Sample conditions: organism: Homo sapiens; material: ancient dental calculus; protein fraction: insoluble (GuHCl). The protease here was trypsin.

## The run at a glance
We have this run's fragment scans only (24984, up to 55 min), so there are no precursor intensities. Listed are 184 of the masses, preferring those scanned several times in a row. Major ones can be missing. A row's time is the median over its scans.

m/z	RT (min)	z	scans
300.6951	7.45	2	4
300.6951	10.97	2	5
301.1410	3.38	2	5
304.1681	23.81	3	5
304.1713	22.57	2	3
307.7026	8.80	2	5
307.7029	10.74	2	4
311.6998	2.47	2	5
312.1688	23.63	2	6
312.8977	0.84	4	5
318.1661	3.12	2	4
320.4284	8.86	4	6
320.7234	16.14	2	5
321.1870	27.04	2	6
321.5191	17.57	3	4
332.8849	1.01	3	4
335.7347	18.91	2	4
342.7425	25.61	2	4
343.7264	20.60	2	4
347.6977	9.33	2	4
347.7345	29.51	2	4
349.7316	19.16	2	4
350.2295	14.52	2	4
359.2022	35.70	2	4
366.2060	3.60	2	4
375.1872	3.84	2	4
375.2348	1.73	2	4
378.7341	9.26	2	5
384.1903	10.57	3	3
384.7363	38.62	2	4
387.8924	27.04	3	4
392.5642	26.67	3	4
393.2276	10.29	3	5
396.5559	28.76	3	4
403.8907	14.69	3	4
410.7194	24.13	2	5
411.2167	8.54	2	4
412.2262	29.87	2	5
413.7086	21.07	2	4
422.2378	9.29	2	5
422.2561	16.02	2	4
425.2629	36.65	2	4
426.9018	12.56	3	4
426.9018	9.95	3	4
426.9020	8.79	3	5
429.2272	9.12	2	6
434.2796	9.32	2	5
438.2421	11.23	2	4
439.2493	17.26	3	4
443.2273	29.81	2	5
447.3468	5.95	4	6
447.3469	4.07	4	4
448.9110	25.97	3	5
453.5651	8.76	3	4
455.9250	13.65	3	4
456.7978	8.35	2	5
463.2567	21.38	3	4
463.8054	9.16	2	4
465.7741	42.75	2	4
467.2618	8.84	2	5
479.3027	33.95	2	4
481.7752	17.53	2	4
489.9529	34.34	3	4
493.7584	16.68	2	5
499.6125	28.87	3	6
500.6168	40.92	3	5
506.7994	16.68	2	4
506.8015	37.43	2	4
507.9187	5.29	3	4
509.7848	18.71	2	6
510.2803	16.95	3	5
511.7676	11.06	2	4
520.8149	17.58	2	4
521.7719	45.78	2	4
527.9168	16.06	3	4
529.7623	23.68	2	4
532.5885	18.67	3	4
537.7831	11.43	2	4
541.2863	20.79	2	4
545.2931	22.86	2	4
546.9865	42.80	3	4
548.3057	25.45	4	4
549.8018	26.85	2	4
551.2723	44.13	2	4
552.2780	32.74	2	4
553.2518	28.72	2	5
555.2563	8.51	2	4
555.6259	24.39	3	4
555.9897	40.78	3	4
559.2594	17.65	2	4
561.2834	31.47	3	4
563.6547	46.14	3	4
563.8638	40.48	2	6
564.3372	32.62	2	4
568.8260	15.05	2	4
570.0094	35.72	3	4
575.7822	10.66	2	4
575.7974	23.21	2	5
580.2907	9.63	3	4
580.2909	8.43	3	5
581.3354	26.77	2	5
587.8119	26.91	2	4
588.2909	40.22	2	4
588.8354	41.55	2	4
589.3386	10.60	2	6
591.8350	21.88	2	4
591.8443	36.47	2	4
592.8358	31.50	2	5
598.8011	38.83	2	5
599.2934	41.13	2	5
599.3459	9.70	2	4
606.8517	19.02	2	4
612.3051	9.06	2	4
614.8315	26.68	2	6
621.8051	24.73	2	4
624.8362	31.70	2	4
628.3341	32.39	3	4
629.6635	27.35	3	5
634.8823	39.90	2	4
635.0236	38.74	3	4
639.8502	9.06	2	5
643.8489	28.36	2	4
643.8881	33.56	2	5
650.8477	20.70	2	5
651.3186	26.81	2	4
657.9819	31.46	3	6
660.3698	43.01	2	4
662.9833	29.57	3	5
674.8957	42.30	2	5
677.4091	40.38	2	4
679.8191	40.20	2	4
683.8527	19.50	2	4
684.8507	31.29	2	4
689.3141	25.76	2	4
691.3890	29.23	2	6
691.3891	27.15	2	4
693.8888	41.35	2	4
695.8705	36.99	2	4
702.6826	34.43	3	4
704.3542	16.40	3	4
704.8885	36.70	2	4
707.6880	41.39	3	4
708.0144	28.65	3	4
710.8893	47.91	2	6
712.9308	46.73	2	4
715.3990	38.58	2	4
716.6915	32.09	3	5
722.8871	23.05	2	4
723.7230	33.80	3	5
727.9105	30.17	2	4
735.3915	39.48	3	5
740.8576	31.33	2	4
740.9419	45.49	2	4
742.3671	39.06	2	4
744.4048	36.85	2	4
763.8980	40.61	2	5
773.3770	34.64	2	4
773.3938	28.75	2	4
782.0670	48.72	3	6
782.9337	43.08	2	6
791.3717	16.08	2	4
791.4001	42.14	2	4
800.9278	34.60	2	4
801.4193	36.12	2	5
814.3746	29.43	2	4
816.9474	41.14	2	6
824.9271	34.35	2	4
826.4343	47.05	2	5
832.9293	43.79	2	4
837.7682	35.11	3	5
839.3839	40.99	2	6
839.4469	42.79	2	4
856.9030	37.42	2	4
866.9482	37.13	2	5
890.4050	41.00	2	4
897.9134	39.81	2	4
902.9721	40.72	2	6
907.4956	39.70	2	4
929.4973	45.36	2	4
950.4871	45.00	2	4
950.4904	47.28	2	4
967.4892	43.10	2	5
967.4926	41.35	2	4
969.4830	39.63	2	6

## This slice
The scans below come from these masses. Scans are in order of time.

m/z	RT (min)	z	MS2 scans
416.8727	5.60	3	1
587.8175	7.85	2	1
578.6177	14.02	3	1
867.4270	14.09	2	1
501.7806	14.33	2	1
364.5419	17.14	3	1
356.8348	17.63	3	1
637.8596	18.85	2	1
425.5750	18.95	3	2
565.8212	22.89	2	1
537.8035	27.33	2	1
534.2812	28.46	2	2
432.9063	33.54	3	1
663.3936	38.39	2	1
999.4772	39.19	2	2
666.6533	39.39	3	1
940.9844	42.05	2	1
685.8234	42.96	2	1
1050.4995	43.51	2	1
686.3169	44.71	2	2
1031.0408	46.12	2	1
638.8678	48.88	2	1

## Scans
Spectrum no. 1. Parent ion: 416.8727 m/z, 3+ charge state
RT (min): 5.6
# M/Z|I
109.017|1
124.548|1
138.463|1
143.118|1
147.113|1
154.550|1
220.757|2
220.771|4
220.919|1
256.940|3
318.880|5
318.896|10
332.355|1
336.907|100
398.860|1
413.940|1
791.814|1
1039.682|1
What it could be: none found

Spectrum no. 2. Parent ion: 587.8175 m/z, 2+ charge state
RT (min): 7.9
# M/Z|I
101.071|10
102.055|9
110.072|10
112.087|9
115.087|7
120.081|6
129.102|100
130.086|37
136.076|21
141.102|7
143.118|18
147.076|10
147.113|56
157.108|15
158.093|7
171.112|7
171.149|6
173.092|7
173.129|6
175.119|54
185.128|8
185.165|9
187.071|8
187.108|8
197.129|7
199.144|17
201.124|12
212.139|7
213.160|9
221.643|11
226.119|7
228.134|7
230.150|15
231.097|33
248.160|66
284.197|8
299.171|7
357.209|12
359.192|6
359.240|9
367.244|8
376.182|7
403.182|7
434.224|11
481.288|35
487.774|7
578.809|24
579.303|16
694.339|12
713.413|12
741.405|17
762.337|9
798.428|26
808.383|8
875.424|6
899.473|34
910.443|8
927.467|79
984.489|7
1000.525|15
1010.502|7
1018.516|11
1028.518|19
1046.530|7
What it could be:
- RPINPYGETK [almost certain, 99%]
Peak annotations: 147.113 y1+ | 248.160 y2+ | 434.224 y4+ | 694.339 y6+ | 808.383 y7+ | 1018.516 y9+ | 367.244 b3+ | 481.288 b4+ | 741.405 b6+ | 798.428 b7+ | 927.467 b8+ | 1028.518 b9+ | 129.102 y1-H2O+ | 130.086 y1-NH3+ | 230.150 y2-H2O+ | 359.192 y3-H2O+ | 910.443 b8-NH3+ | 1010.502 b9-H2O+ | 713.413 a6+ | 899.473 a8+ | 1000.525 a9+ | 578.809 precursor-H2O++ | 579.303 precursor-NH3++ | 187.071 internal GE | 228.134 internal IN | 231.097 internal ET | 102.055 imm. E | 112.087 imm. R-NH3 | 136.076 imm. Y

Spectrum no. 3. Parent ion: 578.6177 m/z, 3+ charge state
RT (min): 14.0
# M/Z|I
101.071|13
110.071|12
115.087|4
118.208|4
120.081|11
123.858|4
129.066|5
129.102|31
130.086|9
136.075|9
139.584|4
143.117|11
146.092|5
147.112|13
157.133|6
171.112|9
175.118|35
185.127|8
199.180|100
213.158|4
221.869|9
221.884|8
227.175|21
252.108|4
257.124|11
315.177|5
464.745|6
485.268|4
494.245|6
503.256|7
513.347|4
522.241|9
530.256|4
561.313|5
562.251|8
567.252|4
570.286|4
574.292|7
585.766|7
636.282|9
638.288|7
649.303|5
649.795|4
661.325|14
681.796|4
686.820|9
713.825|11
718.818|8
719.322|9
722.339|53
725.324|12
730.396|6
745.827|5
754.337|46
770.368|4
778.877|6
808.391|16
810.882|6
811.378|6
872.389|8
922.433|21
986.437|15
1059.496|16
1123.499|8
What it could be:
- IIAGQQHNFSASTGM[+15.9949]R [almost certain, 99%]
Peak annotations: 175.118 y1+ | 567.252 y5+ | 638.288 y6+ | 725.324 y7+ | 872.389 y8+ | 986.437 y9+ | 1123.499 y10+ | 562.251 y10++ | 718.818 y13++ | 754.337 y14++ | 810.882 y15++ | 227.175 b2+ | 315.177 y3-CH4SO+ | 503.256 y5-CH4SO+ | 574.292 y6-CH4SO+ | 661.325 y7-CH4SO+ | 808.391 y8-CH4SO+ | 922.433 y9-CH4SO+ | 1059.496 y10-CH4SO+ | 681.796 y12-NH3++ | 686.820 y13-CH4SO++ | 722.339 y14-CH4SO++ | 745.827 y14-NH3++ | 778.877 y15-CH4SO++ | 730.396 b7-H2O+ | 199.180 a2+ | 129.066 internal AG | 157.133 internal IA-CO | 185.127 internal IA | 252.108 internal HN | 257.124 internal QQ | 101.071 imm. Q | 110.071 imm. H | 120.081 imm. F | 719.322 y13++ M+1 | 811.378 y15++ M+1

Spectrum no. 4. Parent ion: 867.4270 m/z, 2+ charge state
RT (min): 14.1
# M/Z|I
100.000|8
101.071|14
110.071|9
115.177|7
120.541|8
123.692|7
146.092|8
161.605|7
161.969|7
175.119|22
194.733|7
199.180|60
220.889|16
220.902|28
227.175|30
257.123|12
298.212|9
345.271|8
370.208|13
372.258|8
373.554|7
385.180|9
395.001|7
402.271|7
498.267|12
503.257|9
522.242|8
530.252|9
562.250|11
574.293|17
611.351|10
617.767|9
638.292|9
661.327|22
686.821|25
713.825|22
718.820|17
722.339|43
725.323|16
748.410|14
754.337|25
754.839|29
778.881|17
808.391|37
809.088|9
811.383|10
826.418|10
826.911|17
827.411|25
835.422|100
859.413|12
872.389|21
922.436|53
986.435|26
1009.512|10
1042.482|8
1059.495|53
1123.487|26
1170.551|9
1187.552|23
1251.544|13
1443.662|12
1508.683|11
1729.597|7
Same neutral mass as scan 3, at another charge and at about the same time. Recurring here: scan 3's y6+, y7+, y8+, y9+, y10+, y10++, y13++ and y14++.
What it could be:
- IIAGQQHNFSASTGM[+15.9949]R [almost certain, 99%]
Peak annotations: 175.119 y1+ | 638.292 y6+ | 725.323 y7+ | 872.389 y8+ | 986.435 y9+ | 1123.487 y10+ | 562.250 y10++ | 1251.544 y11+ | 718.820 y13++ | 754.337 y14++ | 227.175 b2+ | 298.212 b3+ | 611.351 b6+ | 748.410 b7+ | 1009.512 b9+ | 503.257 y5-CH4SO+ | 574.293 y6-CH4SO+ | 661.327 y7-CH4SO+ | 808.391 y8-CH4SO+ | 922.436 y9-CH4SO+ | 1059.495 y10-CH4SO+ | 530.252 y10-CH4SO++ | 1187.552 y11-CH4SO+ | 617.767 y11-NH3++ | 686.821 y13-CH4SO++ | 1443.662 y14-CH4SO+ | 722.339 y14-CH4SO++ | 199.180 a2+ | 835.422 precursor-CH4SO++ | 257.123 internal AGQ | 370.208 internal IAGQ | 385.180 internal AGQQ | 101.071 imm. Q | 110.071 imm. H | 754.839 y14++ M+1

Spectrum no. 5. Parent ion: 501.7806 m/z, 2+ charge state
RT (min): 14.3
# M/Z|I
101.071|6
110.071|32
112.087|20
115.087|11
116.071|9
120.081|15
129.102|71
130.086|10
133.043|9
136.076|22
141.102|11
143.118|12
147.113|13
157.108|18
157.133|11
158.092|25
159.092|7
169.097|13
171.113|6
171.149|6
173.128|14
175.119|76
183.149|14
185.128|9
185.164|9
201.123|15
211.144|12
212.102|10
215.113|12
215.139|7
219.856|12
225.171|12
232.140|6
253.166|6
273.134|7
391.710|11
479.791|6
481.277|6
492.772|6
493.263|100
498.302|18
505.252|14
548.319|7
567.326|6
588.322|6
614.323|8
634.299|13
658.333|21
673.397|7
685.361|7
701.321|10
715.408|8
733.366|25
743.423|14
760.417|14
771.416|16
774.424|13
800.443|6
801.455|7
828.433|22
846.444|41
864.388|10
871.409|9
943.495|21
What it could be:
- RLVEC[+57.0215]LGR [almost certain, 99%]
Peak annotations: 175.119 y1+ | 232.140 y2+ | 505.252 y4+ | 634.299 y5+ | 733.366 y6+ | 846.444 y7+ | 498.302 b4+ | 658.333 b5+ | 771.416 b6+ | 828.433 b7+ | 157.108 y1-H2O+ | 158.092 y1-NH3+ | 215.113 y2-NH3+ | 253.166 b2-NH3+ | 481.277 b4-NH3+ | 743.423 a6+ | 800.443 a7+ | 492.772 precursor-H2O++ | 493.263 precursor-NH3++ | 143.118 internal LG-CO | 171.113 internal LG | 112.087 imm. R-NH3 | 133.043 imm. C(cam)

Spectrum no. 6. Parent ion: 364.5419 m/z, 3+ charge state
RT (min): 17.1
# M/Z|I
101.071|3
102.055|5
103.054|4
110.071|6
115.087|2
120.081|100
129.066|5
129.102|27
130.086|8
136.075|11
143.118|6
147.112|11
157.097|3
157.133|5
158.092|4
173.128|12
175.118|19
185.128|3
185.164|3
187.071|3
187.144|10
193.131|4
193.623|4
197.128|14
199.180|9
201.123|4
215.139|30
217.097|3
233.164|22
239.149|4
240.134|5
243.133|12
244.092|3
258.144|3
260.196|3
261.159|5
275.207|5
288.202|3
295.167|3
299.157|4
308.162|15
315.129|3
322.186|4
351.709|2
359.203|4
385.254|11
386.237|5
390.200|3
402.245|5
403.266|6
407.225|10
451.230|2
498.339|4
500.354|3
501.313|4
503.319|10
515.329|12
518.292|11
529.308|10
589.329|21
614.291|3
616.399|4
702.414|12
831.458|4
What it could be:
- FLEIADQKK [almost certain, 99%]
Peak annotations: 147.112 y1+ | 275.207 y2+ | 403.266 y3+ | 518.292 y4+ | 589.329 y5+ | 295.167 y5++ | 702.414 y6+ | 351.709 y6++ | 831.458 y7+ | 261.159 b2+ | 390.200 b3+ | 129.102 y1-H2O+ | 130.086 y1-NH3+ | 385.254 y3-H2O+ | 386.237 y3-NH3+ | 193.623 y3-NH3++ | 407.225 y7-H2O++ | 233.164 a2+ | 157.133 internal IA-CO | 185.128 internal IA | 187.071 internal AD | 215.139 internal LE-CO | 243.133 internal LE | 244.092 internal DQ | 315.129 internal ADQ | 101.071 imm. Q | 102.055 imm. E | 120.081 imm. F

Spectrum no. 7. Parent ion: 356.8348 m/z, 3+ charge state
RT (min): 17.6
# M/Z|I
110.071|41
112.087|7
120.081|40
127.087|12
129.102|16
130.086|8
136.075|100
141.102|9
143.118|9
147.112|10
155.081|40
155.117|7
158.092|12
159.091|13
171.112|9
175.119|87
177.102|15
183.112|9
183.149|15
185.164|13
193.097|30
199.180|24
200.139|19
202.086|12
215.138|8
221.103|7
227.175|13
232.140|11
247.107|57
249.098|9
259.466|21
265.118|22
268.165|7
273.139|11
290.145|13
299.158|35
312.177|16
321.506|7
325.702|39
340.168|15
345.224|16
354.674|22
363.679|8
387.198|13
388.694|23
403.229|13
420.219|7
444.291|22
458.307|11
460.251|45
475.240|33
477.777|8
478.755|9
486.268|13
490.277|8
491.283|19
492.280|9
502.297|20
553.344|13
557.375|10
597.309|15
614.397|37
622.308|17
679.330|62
What it could be:
- EYPGFYHR [almost certain, 98%]
Peak annotations: 175.119 y1+ | 312.177 y2+ | 475.240 y3+ | 622.308 y4+ | 679.330 y5+ | 340.168 y5++ | 388.694 y6++ | 259.466 y6+++ | 158.092 y1-NH3+ | 265.118 a2+ | 110.071 imm. H | 112.087 imm. R-NH3 | 120.081 imm. F | 136.075 imm. Y

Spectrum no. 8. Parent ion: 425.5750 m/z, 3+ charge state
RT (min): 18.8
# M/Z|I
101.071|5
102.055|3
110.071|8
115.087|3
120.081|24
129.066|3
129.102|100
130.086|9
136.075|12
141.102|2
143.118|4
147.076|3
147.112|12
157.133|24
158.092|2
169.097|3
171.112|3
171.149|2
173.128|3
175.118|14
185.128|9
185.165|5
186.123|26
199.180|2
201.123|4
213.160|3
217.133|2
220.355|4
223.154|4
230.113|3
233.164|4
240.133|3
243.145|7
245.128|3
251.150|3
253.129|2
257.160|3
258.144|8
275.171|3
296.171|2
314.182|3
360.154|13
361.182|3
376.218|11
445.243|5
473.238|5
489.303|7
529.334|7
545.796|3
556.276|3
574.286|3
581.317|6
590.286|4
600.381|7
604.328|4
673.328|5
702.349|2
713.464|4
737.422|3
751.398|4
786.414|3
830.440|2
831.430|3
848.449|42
What it could be:
- IAGGKPFDITQK [almost certain, 99%]
Peak annotations: 147.112 y1+ | 275.171 y2+ | 376.218 y3+ | 489.303 y4+ | 604.328 y5+ | 751.398 y6+ | 848.449 y7+ | 545.796 y10++ | 581.317 y11++ | 185.128 b2+ | 786.414 b8+ | 129.102 y1-H2O+ | 130.086 y1-NH3+ | 257.160 y2-H2O+ | 258.144 y2-NH3+ | 830.440 y7-H2O+ | 831.430 y7-NH3+ | 157.133 a2+ | 243.145 internal GGK | 314.182 internal AGGK | 360.154 internal PFD | 473.238 internal PFDI | 574.286 internal PFDIT | 702.349 internal PFDITQ | 101.071 imm. Q | 120.081 imm. F

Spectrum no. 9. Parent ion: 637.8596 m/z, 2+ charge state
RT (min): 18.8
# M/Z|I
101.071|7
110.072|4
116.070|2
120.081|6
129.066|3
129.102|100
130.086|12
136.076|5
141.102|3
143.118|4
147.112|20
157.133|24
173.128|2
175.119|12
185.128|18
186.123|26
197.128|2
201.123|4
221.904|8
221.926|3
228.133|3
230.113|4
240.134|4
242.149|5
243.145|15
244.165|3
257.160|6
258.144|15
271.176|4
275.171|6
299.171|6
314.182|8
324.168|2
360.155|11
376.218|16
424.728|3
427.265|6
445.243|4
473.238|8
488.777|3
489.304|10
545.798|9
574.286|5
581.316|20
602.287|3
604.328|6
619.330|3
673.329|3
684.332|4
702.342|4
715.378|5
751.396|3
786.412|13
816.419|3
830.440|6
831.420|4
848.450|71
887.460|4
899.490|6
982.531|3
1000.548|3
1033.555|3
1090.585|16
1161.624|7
Same neutral mass as scan 8, in a different charge state and at about the same time. Recurring here: that scan's y2+, y3+, y4+, y5+, y6+, y7+, y10++ and y11++.
What it could be:
- IAGGKPFDITQK [almost certain, 99%]
Peak annotations: 147.112 y1+ | 275.171 y2+ | 376.218 y3+ | 489.304 y4+ | 604.328 y5+ | 751.396 y6+ | 848.450 y7+ | 424.728 y7++ | 488.777 y8++ | 1090.585 y10+ | 545.798 y10++ | 1161.624 y11+ | 581.316 y11++ | 185.128 b2+ | 242.149 b3+ | 299.171 b4+ | 427.265 b5+ | 786.412 b8+ | 899.490 b9+ | 1000.548 b10+ | 129.102 y1-H2O+ | 130.086 y1-NH3+ | 257.160 y2-H2O+ | 258.144 y2-NH3+ | 830.440 y7-H2O+ | 831.420 y7-NH3+ | 982.531 b10-H2O+ | 157.133 a2+ | 271.176 a4+ | 129.066 internal AG | 186.123 internal GK | 230.113 internal TQ | 243.145 internal GGK | 314.182 internal AGGK | 360.155 internal PFD | 473.238 internal PFDI | 574.286 internal PFDIT | 702.342 internal PFDITQ | 101.071 imm. Q | 120.081 imm. F

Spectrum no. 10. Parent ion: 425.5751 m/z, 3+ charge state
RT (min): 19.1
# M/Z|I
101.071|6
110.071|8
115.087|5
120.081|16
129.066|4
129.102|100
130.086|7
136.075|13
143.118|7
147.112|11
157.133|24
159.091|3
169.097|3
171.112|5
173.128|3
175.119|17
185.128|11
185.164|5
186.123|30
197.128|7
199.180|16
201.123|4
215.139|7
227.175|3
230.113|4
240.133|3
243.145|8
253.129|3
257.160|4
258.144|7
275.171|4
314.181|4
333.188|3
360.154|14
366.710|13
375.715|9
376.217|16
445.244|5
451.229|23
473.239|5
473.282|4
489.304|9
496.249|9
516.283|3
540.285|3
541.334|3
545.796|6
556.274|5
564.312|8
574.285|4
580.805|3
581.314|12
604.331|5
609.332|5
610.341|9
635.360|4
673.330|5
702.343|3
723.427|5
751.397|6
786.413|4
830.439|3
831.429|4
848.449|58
The same precursor as scan 8 and at about the same time. Shared peaks include that scan's y2+, y3+, y4+, y5+, y6+, y7+, y10++ and y11++.
What it could be:
- IAGGKPFDITQK [almost certain, 99%]
Peak annotations: 147.112 y1+ | 275.171 y2+ | 376.217 y3+ | 489.304 y4+ | 604.331 y5+ | 751.397 y6+ | 848.449 y7+ | 545.796 y10++ | 581.314 y11++ | 185.128 b2+ | 786.413 b8+ | 129.102 y1-H2O+ | 130.086 y1-NH3+ | 257.160 y2-H2O+ | 258.144 y2-NH3+ | 830.439 y7-H2O+ | 831.429 y7-NH3+ | 157.133 a2+ | 243.145 internal GGK | 314.181 internal AGGK | 360.154 internal PFD | 473.239 internal PFDI | 574.285 internal PFDIT | 702.343 internal PFDITQ | 101.071 imm. Q | 120.081 imm. F

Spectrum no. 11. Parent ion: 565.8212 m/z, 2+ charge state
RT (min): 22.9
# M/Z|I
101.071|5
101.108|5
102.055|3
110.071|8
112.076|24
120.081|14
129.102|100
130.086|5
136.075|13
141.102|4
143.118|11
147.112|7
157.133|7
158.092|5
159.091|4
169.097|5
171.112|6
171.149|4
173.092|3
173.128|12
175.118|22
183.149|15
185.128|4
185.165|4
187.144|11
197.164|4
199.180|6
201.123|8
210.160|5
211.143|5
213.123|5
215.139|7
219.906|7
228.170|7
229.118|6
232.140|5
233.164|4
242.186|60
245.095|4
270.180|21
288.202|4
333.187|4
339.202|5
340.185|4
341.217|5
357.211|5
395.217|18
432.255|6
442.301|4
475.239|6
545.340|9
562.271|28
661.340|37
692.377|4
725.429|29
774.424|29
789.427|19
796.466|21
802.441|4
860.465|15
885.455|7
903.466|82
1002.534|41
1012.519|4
What it could be:
- KVEIVSGWGR [almost certain, 99%]
Peak annotations: 175.118 y1+ | 232.140 y2+ | 475.239 y4+ | 562.271 y5+ | 661.340 y6+ | 774.424 y7+ | 903.466 y8+ | 1002.534 y9+ | 228.170 b2+ | 357.211 b3+ | 158.092 y1-NH3+ | 885.455 y8-H2O+ | 210.160 b2-H2O+ | 211.143 b2-NH3+ | 339.202 b3-H2O+ | 340.185 b3-NH3+ | 101.108 a1+ | 102.055 imm. E | 159.091 imm. W

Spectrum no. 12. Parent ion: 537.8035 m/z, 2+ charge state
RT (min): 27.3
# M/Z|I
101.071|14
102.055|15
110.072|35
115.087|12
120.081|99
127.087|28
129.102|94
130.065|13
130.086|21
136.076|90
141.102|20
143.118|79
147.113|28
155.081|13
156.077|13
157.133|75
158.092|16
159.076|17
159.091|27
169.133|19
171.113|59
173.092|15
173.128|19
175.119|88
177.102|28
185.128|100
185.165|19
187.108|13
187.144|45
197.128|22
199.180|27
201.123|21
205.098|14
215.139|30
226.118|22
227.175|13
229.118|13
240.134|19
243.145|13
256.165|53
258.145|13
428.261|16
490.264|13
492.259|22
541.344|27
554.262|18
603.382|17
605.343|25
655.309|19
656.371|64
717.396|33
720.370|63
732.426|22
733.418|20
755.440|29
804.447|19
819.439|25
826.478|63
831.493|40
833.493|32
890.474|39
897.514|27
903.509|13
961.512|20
What it could be:
- IAAVDLAVM[+15.9949]R [almost certain, 98%]
Peak annotations: 175.119 y1+ | 492.259 y4+ | 605.343 y5+ | 720.370 y6+ | 819.439 y7+ | 890.474 y8+ | 961.512 y9+ | 185.128 b2+ | 256.165 b3+ | 158.092 y1-NH3+ | 428.261 y4-CH4SO+ | 541.344 y5-CH4SO+ | 656.371 y6-CH4SO+ | 755.440 y7-CH4SO+ | 826.478 y8-CH4SO+ | 897.514 y9-CH4SO+ | 157.133 a2+

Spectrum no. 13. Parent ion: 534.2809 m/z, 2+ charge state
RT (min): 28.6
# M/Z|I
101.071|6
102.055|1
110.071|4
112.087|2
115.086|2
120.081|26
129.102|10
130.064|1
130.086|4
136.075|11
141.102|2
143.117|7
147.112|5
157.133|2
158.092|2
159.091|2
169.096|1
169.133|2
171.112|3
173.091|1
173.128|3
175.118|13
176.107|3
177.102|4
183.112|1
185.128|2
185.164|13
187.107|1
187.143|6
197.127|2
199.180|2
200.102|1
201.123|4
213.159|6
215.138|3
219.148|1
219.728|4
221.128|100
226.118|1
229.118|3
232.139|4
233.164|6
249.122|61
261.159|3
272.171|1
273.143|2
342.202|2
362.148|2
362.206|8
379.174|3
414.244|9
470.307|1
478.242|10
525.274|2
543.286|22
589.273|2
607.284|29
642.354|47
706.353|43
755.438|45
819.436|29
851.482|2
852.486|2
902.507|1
What it could be:
- TFIVEVM[+15.9949]GR [almost certain, 99%]
Peak annotations: 175.118 y1+ | 232.139 y2+ | 379.174 y3+ | 478.242 y4+ | 607.284 y5+ | 706.353 y6+ | 819.436 y7+ | 249.122 b2+ | 362.206 b3+ | 158.092 y1-NH3+ | 362.148 y3-NH3+ | 414.244 y4-CH4SO+ | 543.286 y5-CH4SO+ | 589.273 y5-H2O+ | 642.354 y6-CH4SO+ | 755.438 y7-CH4SO+ | 902.507 y8-CH4SO+ | 221.128 a2+ | 525.274 precursor-H2O++ | 185.164 internal IV-CO | 201.123 internal VE-CO | 213.159 internal IV | 229.118 internal VE | 233.164 internal FI-CO | 261.159 internal FI | 342.202 internal IVE | 102.055 imm. E | 112.087 imm. R-NH3 | 120.081 imm. F

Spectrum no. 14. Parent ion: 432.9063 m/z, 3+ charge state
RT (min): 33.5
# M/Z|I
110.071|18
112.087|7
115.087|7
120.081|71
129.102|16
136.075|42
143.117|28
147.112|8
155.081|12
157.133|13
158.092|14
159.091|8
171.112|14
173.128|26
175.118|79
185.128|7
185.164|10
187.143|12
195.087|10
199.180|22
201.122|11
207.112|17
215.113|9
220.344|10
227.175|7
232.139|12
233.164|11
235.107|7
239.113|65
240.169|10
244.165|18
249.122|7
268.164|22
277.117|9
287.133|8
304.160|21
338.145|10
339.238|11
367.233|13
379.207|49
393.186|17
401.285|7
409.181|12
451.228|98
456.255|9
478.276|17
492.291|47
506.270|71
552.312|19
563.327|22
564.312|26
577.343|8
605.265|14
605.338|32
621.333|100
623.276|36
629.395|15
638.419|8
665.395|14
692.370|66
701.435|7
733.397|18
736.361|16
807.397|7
What it could be:
- THPGLVAGLFER [almost certain, 99%]
Peak annotations: 175.118 y1+ | 304.160 y2+ | 451.228 y3+ | 564.312 y4+ | 621.333 y5+ | 692.370 y6+ | 239.113 b2+ | 393.186 b4+ | 506.270 b5+ | 605.338 b6+ | 733.397 b8+ | 158.092 y1-NH3+ | 287.133 y2-NH3+ | 478.276 a5+ | 577.343 a6+ | 143.117 internal GL-CO | 155.081 internal PG | 171.112 internal GL | 249.122 internal FE-CO | 268.164 internal PGL | 277.117 internal FE | 367.233 internal PGLV | 110.071 imm. H | 112.087 imm. R-NH3 | 120.081 imm. F

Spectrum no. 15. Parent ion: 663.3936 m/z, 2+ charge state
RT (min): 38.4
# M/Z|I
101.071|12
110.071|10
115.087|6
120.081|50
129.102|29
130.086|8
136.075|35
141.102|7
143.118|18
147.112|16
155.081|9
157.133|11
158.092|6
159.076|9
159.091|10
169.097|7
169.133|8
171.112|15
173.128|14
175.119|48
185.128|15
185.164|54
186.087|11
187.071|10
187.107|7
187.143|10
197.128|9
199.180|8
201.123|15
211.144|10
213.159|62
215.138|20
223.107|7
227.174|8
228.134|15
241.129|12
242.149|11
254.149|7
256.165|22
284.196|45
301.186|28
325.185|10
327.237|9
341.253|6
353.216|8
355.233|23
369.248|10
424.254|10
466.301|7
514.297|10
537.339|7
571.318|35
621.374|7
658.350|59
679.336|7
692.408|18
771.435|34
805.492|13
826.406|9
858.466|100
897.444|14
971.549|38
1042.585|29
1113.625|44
What it could be:
- VLAALSISGPIER [almost certain, 99%]
Peak annotations: 175.119 y1+ | 514.297 y4+ | 571.318 y5+ | 658.350 y6+ | 771.435 y7+ | 858.466 y8+ | 971.549 y9+ | 1042.585 y10+ | 1113.625 y11+ | 213.159 b2+ | 284.196 b3+ | 355.233 b4+ | 158.092 y1-NH3+ | 537.339 b6-H2O+ | 185.164 a2+ | 327.237 a4+ | 155.081 internal GP | 157.133 internal LA-CO | 173.128 internal LS-CO | 185.128 internal LA | 201.123 internal LS | 211.144 internal PI | 256.165 internal LAA | 369.248 internal LAAL

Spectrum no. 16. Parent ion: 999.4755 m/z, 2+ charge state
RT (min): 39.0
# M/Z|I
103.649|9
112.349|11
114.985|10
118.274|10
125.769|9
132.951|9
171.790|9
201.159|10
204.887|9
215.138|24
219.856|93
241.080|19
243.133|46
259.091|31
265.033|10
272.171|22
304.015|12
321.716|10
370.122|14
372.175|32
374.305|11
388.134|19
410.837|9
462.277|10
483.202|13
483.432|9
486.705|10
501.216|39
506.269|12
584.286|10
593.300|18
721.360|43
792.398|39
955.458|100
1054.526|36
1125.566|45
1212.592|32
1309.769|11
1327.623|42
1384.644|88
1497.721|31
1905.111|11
What it could be:
- IEEELGDSAVYAGASSFPR [almost certain, 99%]
Peak annotations: 272.171 y2+ | 506.269 y4+ | 593.300 y5+ | 721.360 y7+ | 792.398 y8+ | 955.458 y9+ | 1054.526 y10+ | 1125.566 y11+ | 1212.592 y12+ | 1327.623 y13+ | 1384.644 y14+ | 1497.721 y15+ | 243.133 b2+ | 372.175 b3+ | 501.216 b4+ | 483.202 b4-H2O+ | 215.138 a2+ | 241.080 internal EE-H2O | 259.091 internal EE | 370.122 internal EEE-H2O | 388.134 internal EEE

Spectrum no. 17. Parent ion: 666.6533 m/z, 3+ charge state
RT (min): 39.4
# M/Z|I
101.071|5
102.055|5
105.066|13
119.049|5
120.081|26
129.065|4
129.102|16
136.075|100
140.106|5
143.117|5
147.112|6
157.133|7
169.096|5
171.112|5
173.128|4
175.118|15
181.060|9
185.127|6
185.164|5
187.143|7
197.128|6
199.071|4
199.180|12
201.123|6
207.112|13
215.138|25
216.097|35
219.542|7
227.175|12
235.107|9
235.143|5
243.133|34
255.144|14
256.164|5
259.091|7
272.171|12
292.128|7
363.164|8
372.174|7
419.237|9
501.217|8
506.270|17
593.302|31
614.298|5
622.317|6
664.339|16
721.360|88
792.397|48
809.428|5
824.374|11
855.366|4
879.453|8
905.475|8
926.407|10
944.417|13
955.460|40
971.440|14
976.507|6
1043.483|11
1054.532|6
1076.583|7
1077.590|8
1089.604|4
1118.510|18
The same neutral mass as scan 16, in a different charge state and at about the same time. The peaks in common include that scan's b4+, y2+, y4+, y5+, y7+, y8+, y9+ and y10+.
What it could be:
- IEEELGDSAVYAGASSFPR [almost certain, 99%]
Peak annotations: 175.118 y1+ | 272.171 y2+ | 419.237 y3+ | 506.270 y4+ | 593.302 y5+ | 664.339 y6+ | 721.360 y7+ | 792.397 y8+ | 955.460 y9+ | 1054.532 y10+ | 243.133 b2+ | 372.174 b3+ | 501.217 b4+ | 614.298 b5+ | 944.417 b9+ | 1043.483 b10+ | 255.144 y2-NH3+ | 855.366 b8-H2O+ | 926.407 b9-H2O+ | 215.138 a2+ | 101.071 internal AG-CO | 129.065 internal AG | 143.117 internal LG-CO | 171.112 internal LG | 207.112 internal YA-CO | 216.097 internal GAS | 235.107 internal YA | 259.091 internal EE | 292.128 internal YAG | 363.164 internal YAGA | 102.055 imm. E | 120.081 imm. F | 136.075 imm. Y

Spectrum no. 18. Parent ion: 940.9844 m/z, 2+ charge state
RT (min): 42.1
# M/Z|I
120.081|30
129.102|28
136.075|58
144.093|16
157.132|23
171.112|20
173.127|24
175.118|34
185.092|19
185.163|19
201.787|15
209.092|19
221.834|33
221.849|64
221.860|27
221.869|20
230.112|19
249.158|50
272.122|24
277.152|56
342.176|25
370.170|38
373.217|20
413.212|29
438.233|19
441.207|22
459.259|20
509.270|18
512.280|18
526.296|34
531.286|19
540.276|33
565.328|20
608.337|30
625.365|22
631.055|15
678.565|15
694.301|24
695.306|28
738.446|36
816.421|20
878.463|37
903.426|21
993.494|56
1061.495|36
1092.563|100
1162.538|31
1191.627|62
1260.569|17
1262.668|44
What it could be:
- FTPSGQAVVDFTVASTPR picked at isotope +1 [almost certain, 99%]
Peak annotations: 175.118 y1+ | 373.217 y3+ | 531.286 y5+ | 878.463 y8+ | 993.494 y9+ | 1092.563 y10+ | 1191.627 y11+ | 1262.668 y12+ | 816.421 y16++ | 370.170 internal PSGQ | 441.207 internal PSGQA | 540.276 internal PSGQAV | 120.081 imm. F

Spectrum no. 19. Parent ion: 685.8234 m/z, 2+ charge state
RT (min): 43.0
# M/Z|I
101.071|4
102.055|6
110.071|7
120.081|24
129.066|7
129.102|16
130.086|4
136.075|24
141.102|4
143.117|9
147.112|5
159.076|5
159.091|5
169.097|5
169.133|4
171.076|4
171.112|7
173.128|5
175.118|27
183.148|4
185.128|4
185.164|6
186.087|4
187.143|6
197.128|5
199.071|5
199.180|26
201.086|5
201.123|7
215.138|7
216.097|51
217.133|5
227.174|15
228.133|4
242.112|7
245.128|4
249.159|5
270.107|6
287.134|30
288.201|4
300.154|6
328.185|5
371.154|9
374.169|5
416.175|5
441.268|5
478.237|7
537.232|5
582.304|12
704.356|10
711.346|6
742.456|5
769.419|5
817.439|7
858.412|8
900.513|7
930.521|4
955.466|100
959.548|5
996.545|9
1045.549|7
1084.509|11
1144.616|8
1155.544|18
What it could be:
- TNAEPFEYLMR [almost certain, 99%]
Peak annotations: 175.118 y1+ | 582.304 y4+ | 711.346 y5+ | 858.412 y6+ | 955.466 y7+ | 478.237 y7++ | 1084.509 y8+ | 1155.544 y9+ | 216.097 b2+ | 287.134 b3+ | 416.175 b4+ | 199.071 b2-NH3+ | 270.107 b3-NH3+ | 186.087 internal NA | 201.086 internal AE | 217.133 internal PF-CO | 245.128 internal PF | 374.169 internal EPF | 537.232 internal PFEY | 102.055 imm. E | 120.081 imm. F | 136.075 imm. Y

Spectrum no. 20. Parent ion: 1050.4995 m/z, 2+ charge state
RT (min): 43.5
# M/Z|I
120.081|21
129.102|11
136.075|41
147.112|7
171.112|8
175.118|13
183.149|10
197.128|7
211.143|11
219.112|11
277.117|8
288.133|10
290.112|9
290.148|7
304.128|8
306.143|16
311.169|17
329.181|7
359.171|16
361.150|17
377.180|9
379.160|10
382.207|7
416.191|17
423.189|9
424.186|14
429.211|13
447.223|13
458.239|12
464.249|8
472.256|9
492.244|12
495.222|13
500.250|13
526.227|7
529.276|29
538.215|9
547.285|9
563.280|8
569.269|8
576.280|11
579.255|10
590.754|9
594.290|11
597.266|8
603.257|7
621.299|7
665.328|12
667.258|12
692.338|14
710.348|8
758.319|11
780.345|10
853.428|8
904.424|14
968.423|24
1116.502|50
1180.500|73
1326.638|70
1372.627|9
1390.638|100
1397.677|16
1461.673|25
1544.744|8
What it could be:
- LGYSAFAPLPDSTLEDM[+15.9949]EK [almost certain, 99%]
Peak annotations: 147.112 y1+ | 423.189 y3+ | 538.215 y4+ | 667.258 y5+ | 780.345 y6+ | 968.423 y8+ | 1180.500 y10+ | 590.754 y10++ | 1390.638 y12+ | 1461.673 y13+ | 171.112 b2+ | 492.244 b5+ | 710.348 b7+ | 129.102 y1-H2O+ | 603.257 y5-CH4SO+ | 904.424 y8-CH4SO+ | 1116.502 y10-CH4SO+ | 1326.638 y12-CH4SO+ | 1372.627 y12-H2O+ | 1397.677 y13-CH4SO+ | 1544.744 y14-CH4SO+ | 621.299 b6-H2O+ | 692.338 b7-H2O+ | 464.249 a5+ | 183.149 internal PL-CO | 211.143 internal PL | 219.112 internal AF | 288.133 internal SAF-H2O | 290.148 internal AFA | 306.143 internal SAF | 377.180 internal SAFA | 379.160 internal GYSA | 120.081 imm. F | 136.075 imm. Y

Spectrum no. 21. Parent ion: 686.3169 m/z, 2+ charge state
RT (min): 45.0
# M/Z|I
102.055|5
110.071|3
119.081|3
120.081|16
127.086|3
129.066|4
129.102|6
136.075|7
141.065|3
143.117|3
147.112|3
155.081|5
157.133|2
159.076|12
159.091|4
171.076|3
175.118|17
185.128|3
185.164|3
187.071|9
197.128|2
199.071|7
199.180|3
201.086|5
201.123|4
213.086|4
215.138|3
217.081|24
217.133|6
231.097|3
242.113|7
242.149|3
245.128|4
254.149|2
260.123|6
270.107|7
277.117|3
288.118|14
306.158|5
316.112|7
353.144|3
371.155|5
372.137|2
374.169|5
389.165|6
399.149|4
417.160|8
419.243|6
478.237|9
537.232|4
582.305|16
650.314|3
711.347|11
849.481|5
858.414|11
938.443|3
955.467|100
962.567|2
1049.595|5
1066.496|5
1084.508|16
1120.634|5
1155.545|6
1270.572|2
Relative to scan 19, the neutral mass is about 0.99 Da heavier. Recurring here: scan 19's y1+, y4+, y5+, y6+, y7+, y7++, y8+ and y9+. Shifted by that mass: that scan's b2+ to 217.081, b3+ to 288.118, b4+ to 417.160.
What it could be:
- TN[+0.9840]AEPFEYLMR [almost certain, 99%]
Peak annotations: 175.118 y1+ | 306.158 y2+ | 419.243 y3+ | 582.305 y4+ | 711.347 y5+ | 858.414 y6+ | 955.467 y7+ | 478.237 y7++ | 1084.508 y8+ | 1155.545 y9+ | 1270.572 y10+ | 217.081 b2+ | 288.118 b3+ | 417.160 b4+ | 938.443 y7-NH3+ | 1066.496 y8-H2O+ | 199.071 b2-H2O+ | 270.107 b3-H2O+ | 399.149 b4-H2O+ | 260.123 a3+ | 389.165 a4+ | 159.076 internal N[+0.9840]A-CO | 187.071 internal N[+0.9840]A | 201.086 internal AE | 217.133 internal PF-CO | 245.128 internal PF | 277.117 internal FE | 316.112 internal N[+0.9840]AE | 374.169 internal EPF | 537.232 internal PFEY | 650.314 internal PFEYL | 102.055 imm. E | 120.081 imm. F | 136.075 imm. Y

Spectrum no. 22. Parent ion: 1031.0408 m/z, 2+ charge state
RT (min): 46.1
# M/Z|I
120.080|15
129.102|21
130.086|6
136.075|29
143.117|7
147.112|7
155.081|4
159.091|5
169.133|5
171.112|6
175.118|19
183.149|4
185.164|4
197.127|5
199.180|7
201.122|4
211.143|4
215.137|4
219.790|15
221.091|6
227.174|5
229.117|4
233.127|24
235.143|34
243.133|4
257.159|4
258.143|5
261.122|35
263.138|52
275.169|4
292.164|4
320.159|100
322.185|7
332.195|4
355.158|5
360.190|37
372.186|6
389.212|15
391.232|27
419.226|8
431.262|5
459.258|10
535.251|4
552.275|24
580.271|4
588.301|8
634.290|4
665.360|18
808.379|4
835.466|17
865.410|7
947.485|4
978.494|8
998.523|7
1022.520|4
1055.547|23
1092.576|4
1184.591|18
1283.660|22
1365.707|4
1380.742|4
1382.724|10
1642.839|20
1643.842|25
What it could be:
- VYGVPYVVEGYGIIYNQK [almost certain, 99%]
Peak annotations: 147.112 y1+ | 275.169 y2+ | 389.212 y3+ | 552.275 y4+ | 665.360 y5+ | 835.466 y7+ | 998.523 y8+ | 1055.547 y9+ | 1184.591 y10+ | 1283.660 y11+ | 1382.724 y12+ | 1642.839 y14+ | 263.138 b2+ | 320.159 b3+ | 419.226 b4+ | 129.102 y1-H2O+ | 130.086 y1-NH3+ | 257.159 y2-H2O+ | 258.143 y2-NH3+ | 372.186 y3-NH3+ | 535.251 y4-NH3+ | 1365.707 y12-NH3+ | 235.143 a2+ | 292.164 a3+ | 391.232 a4+ | 1022.520 precursor-NH3++ | 143.117 internal GI-CO | 169.133 internal VP-CO | 171.112 internal GI | 197.127 internal VP | 199.180 internal II-CO | 201.122 internal VE-CO | 221.091 internal YG | 227.174 internal II | 229.117 internal VE | 233.127 internal PY-CO | 261.122 internal PY | 360.190 internal VPY | 459.258 internal VPYV | 588.301 internal PYVVE | 136.075 imm. Y | 1643.842 y14+ M+1

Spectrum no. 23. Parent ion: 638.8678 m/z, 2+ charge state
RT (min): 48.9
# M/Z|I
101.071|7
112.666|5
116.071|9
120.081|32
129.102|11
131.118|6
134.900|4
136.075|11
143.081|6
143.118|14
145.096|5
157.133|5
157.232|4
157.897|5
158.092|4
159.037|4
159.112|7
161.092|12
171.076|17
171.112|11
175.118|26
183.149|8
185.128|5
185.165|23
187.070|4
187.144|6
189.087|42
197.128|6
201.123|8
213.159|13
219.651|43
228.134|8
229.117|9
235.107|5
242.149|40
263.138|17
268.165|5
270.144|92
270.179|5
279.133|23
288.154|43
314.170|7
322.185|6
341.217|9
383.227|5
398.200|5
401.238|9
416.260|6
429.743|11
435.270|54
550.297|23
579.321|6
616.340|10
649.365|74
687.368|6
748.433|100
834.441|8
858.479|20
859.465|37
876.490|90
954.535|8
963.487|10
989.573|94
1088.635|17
What it could be:
- TSVLQVVDLFR [almost certain, 99%]
Peak annotations: 175.118 y1+ | 322.185 y2+ | 435.270 y3+ | 550.297 y4+ | 649.365 y5+ | 748.433 y6+ | 876.490 y7+ | 989.573 y8+ | 1088.635 y9+ | 189.087 b2+ | 288.154 b3+ | 401.238 b4+ | 158.092 y1-NH3+ | 858.479 y7-H2O+ | 859.465 y7-NH3+ | 429.743 y7-H2O++ | 171.076 b2-H2O+ | 270.144 b3-H2O+ | 383.227 b4-H2O+ | 161.092 a2+ | 185.165 internal VL-CO | 201.123 internal DL-CO | 213.159 internal VL | 228.134 internal QV | 229.117 internal DL | 242.149 internal LQ | 314.170 internal VVD | 341.217 internal VLQ | 101.071 imm. Q | 120.081 imm. F

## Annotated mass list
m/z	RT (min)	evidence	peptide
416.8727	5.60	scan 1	not assigned
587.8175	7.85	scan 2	RPINPYGETK
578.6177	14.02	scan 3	IIAGQQHNFSASTGM[+15.9949]R
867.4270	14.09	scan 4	IIAGQQHNFSASTGM[+15.9949]R
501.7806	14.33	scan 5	RLVEC[+57.0215]LGR
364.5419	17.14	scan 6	FLEIADQKK
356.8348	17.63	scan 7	EYPGFYHR
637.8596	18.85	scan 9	IAGGKPFDITQK
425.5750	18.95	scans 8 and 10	IAGGKPFDITQK
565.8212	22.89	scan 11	KVEIVSGWGR
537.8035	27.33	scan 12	IAAVDLAVM[+15.9949]R
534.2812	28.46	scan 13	TFIVEVM[+15.9949]GR
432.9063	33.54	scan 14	THPGLVAGLFER
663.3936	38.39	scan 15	VLAALSISGPIER
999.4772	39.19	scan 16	IEEELGDSAVYAGASSFPR
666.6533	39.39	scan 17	IEEELGDSAVYAGASSFPR
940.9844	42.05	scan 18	FTPSGQAVVDFTVASTPR picked at isotope +1
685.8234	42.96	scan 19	TNAEPFEYLMR
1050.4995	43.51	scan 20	LGYSAFAPLPDSTLEDM[+15.9949]EK
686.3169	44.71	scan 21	TN[+0.9840]AEPFEYLMR
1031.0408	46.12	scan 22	VYGVPYVVEGYGIIYNQK
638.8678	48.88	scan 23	TSVLQVVDLFR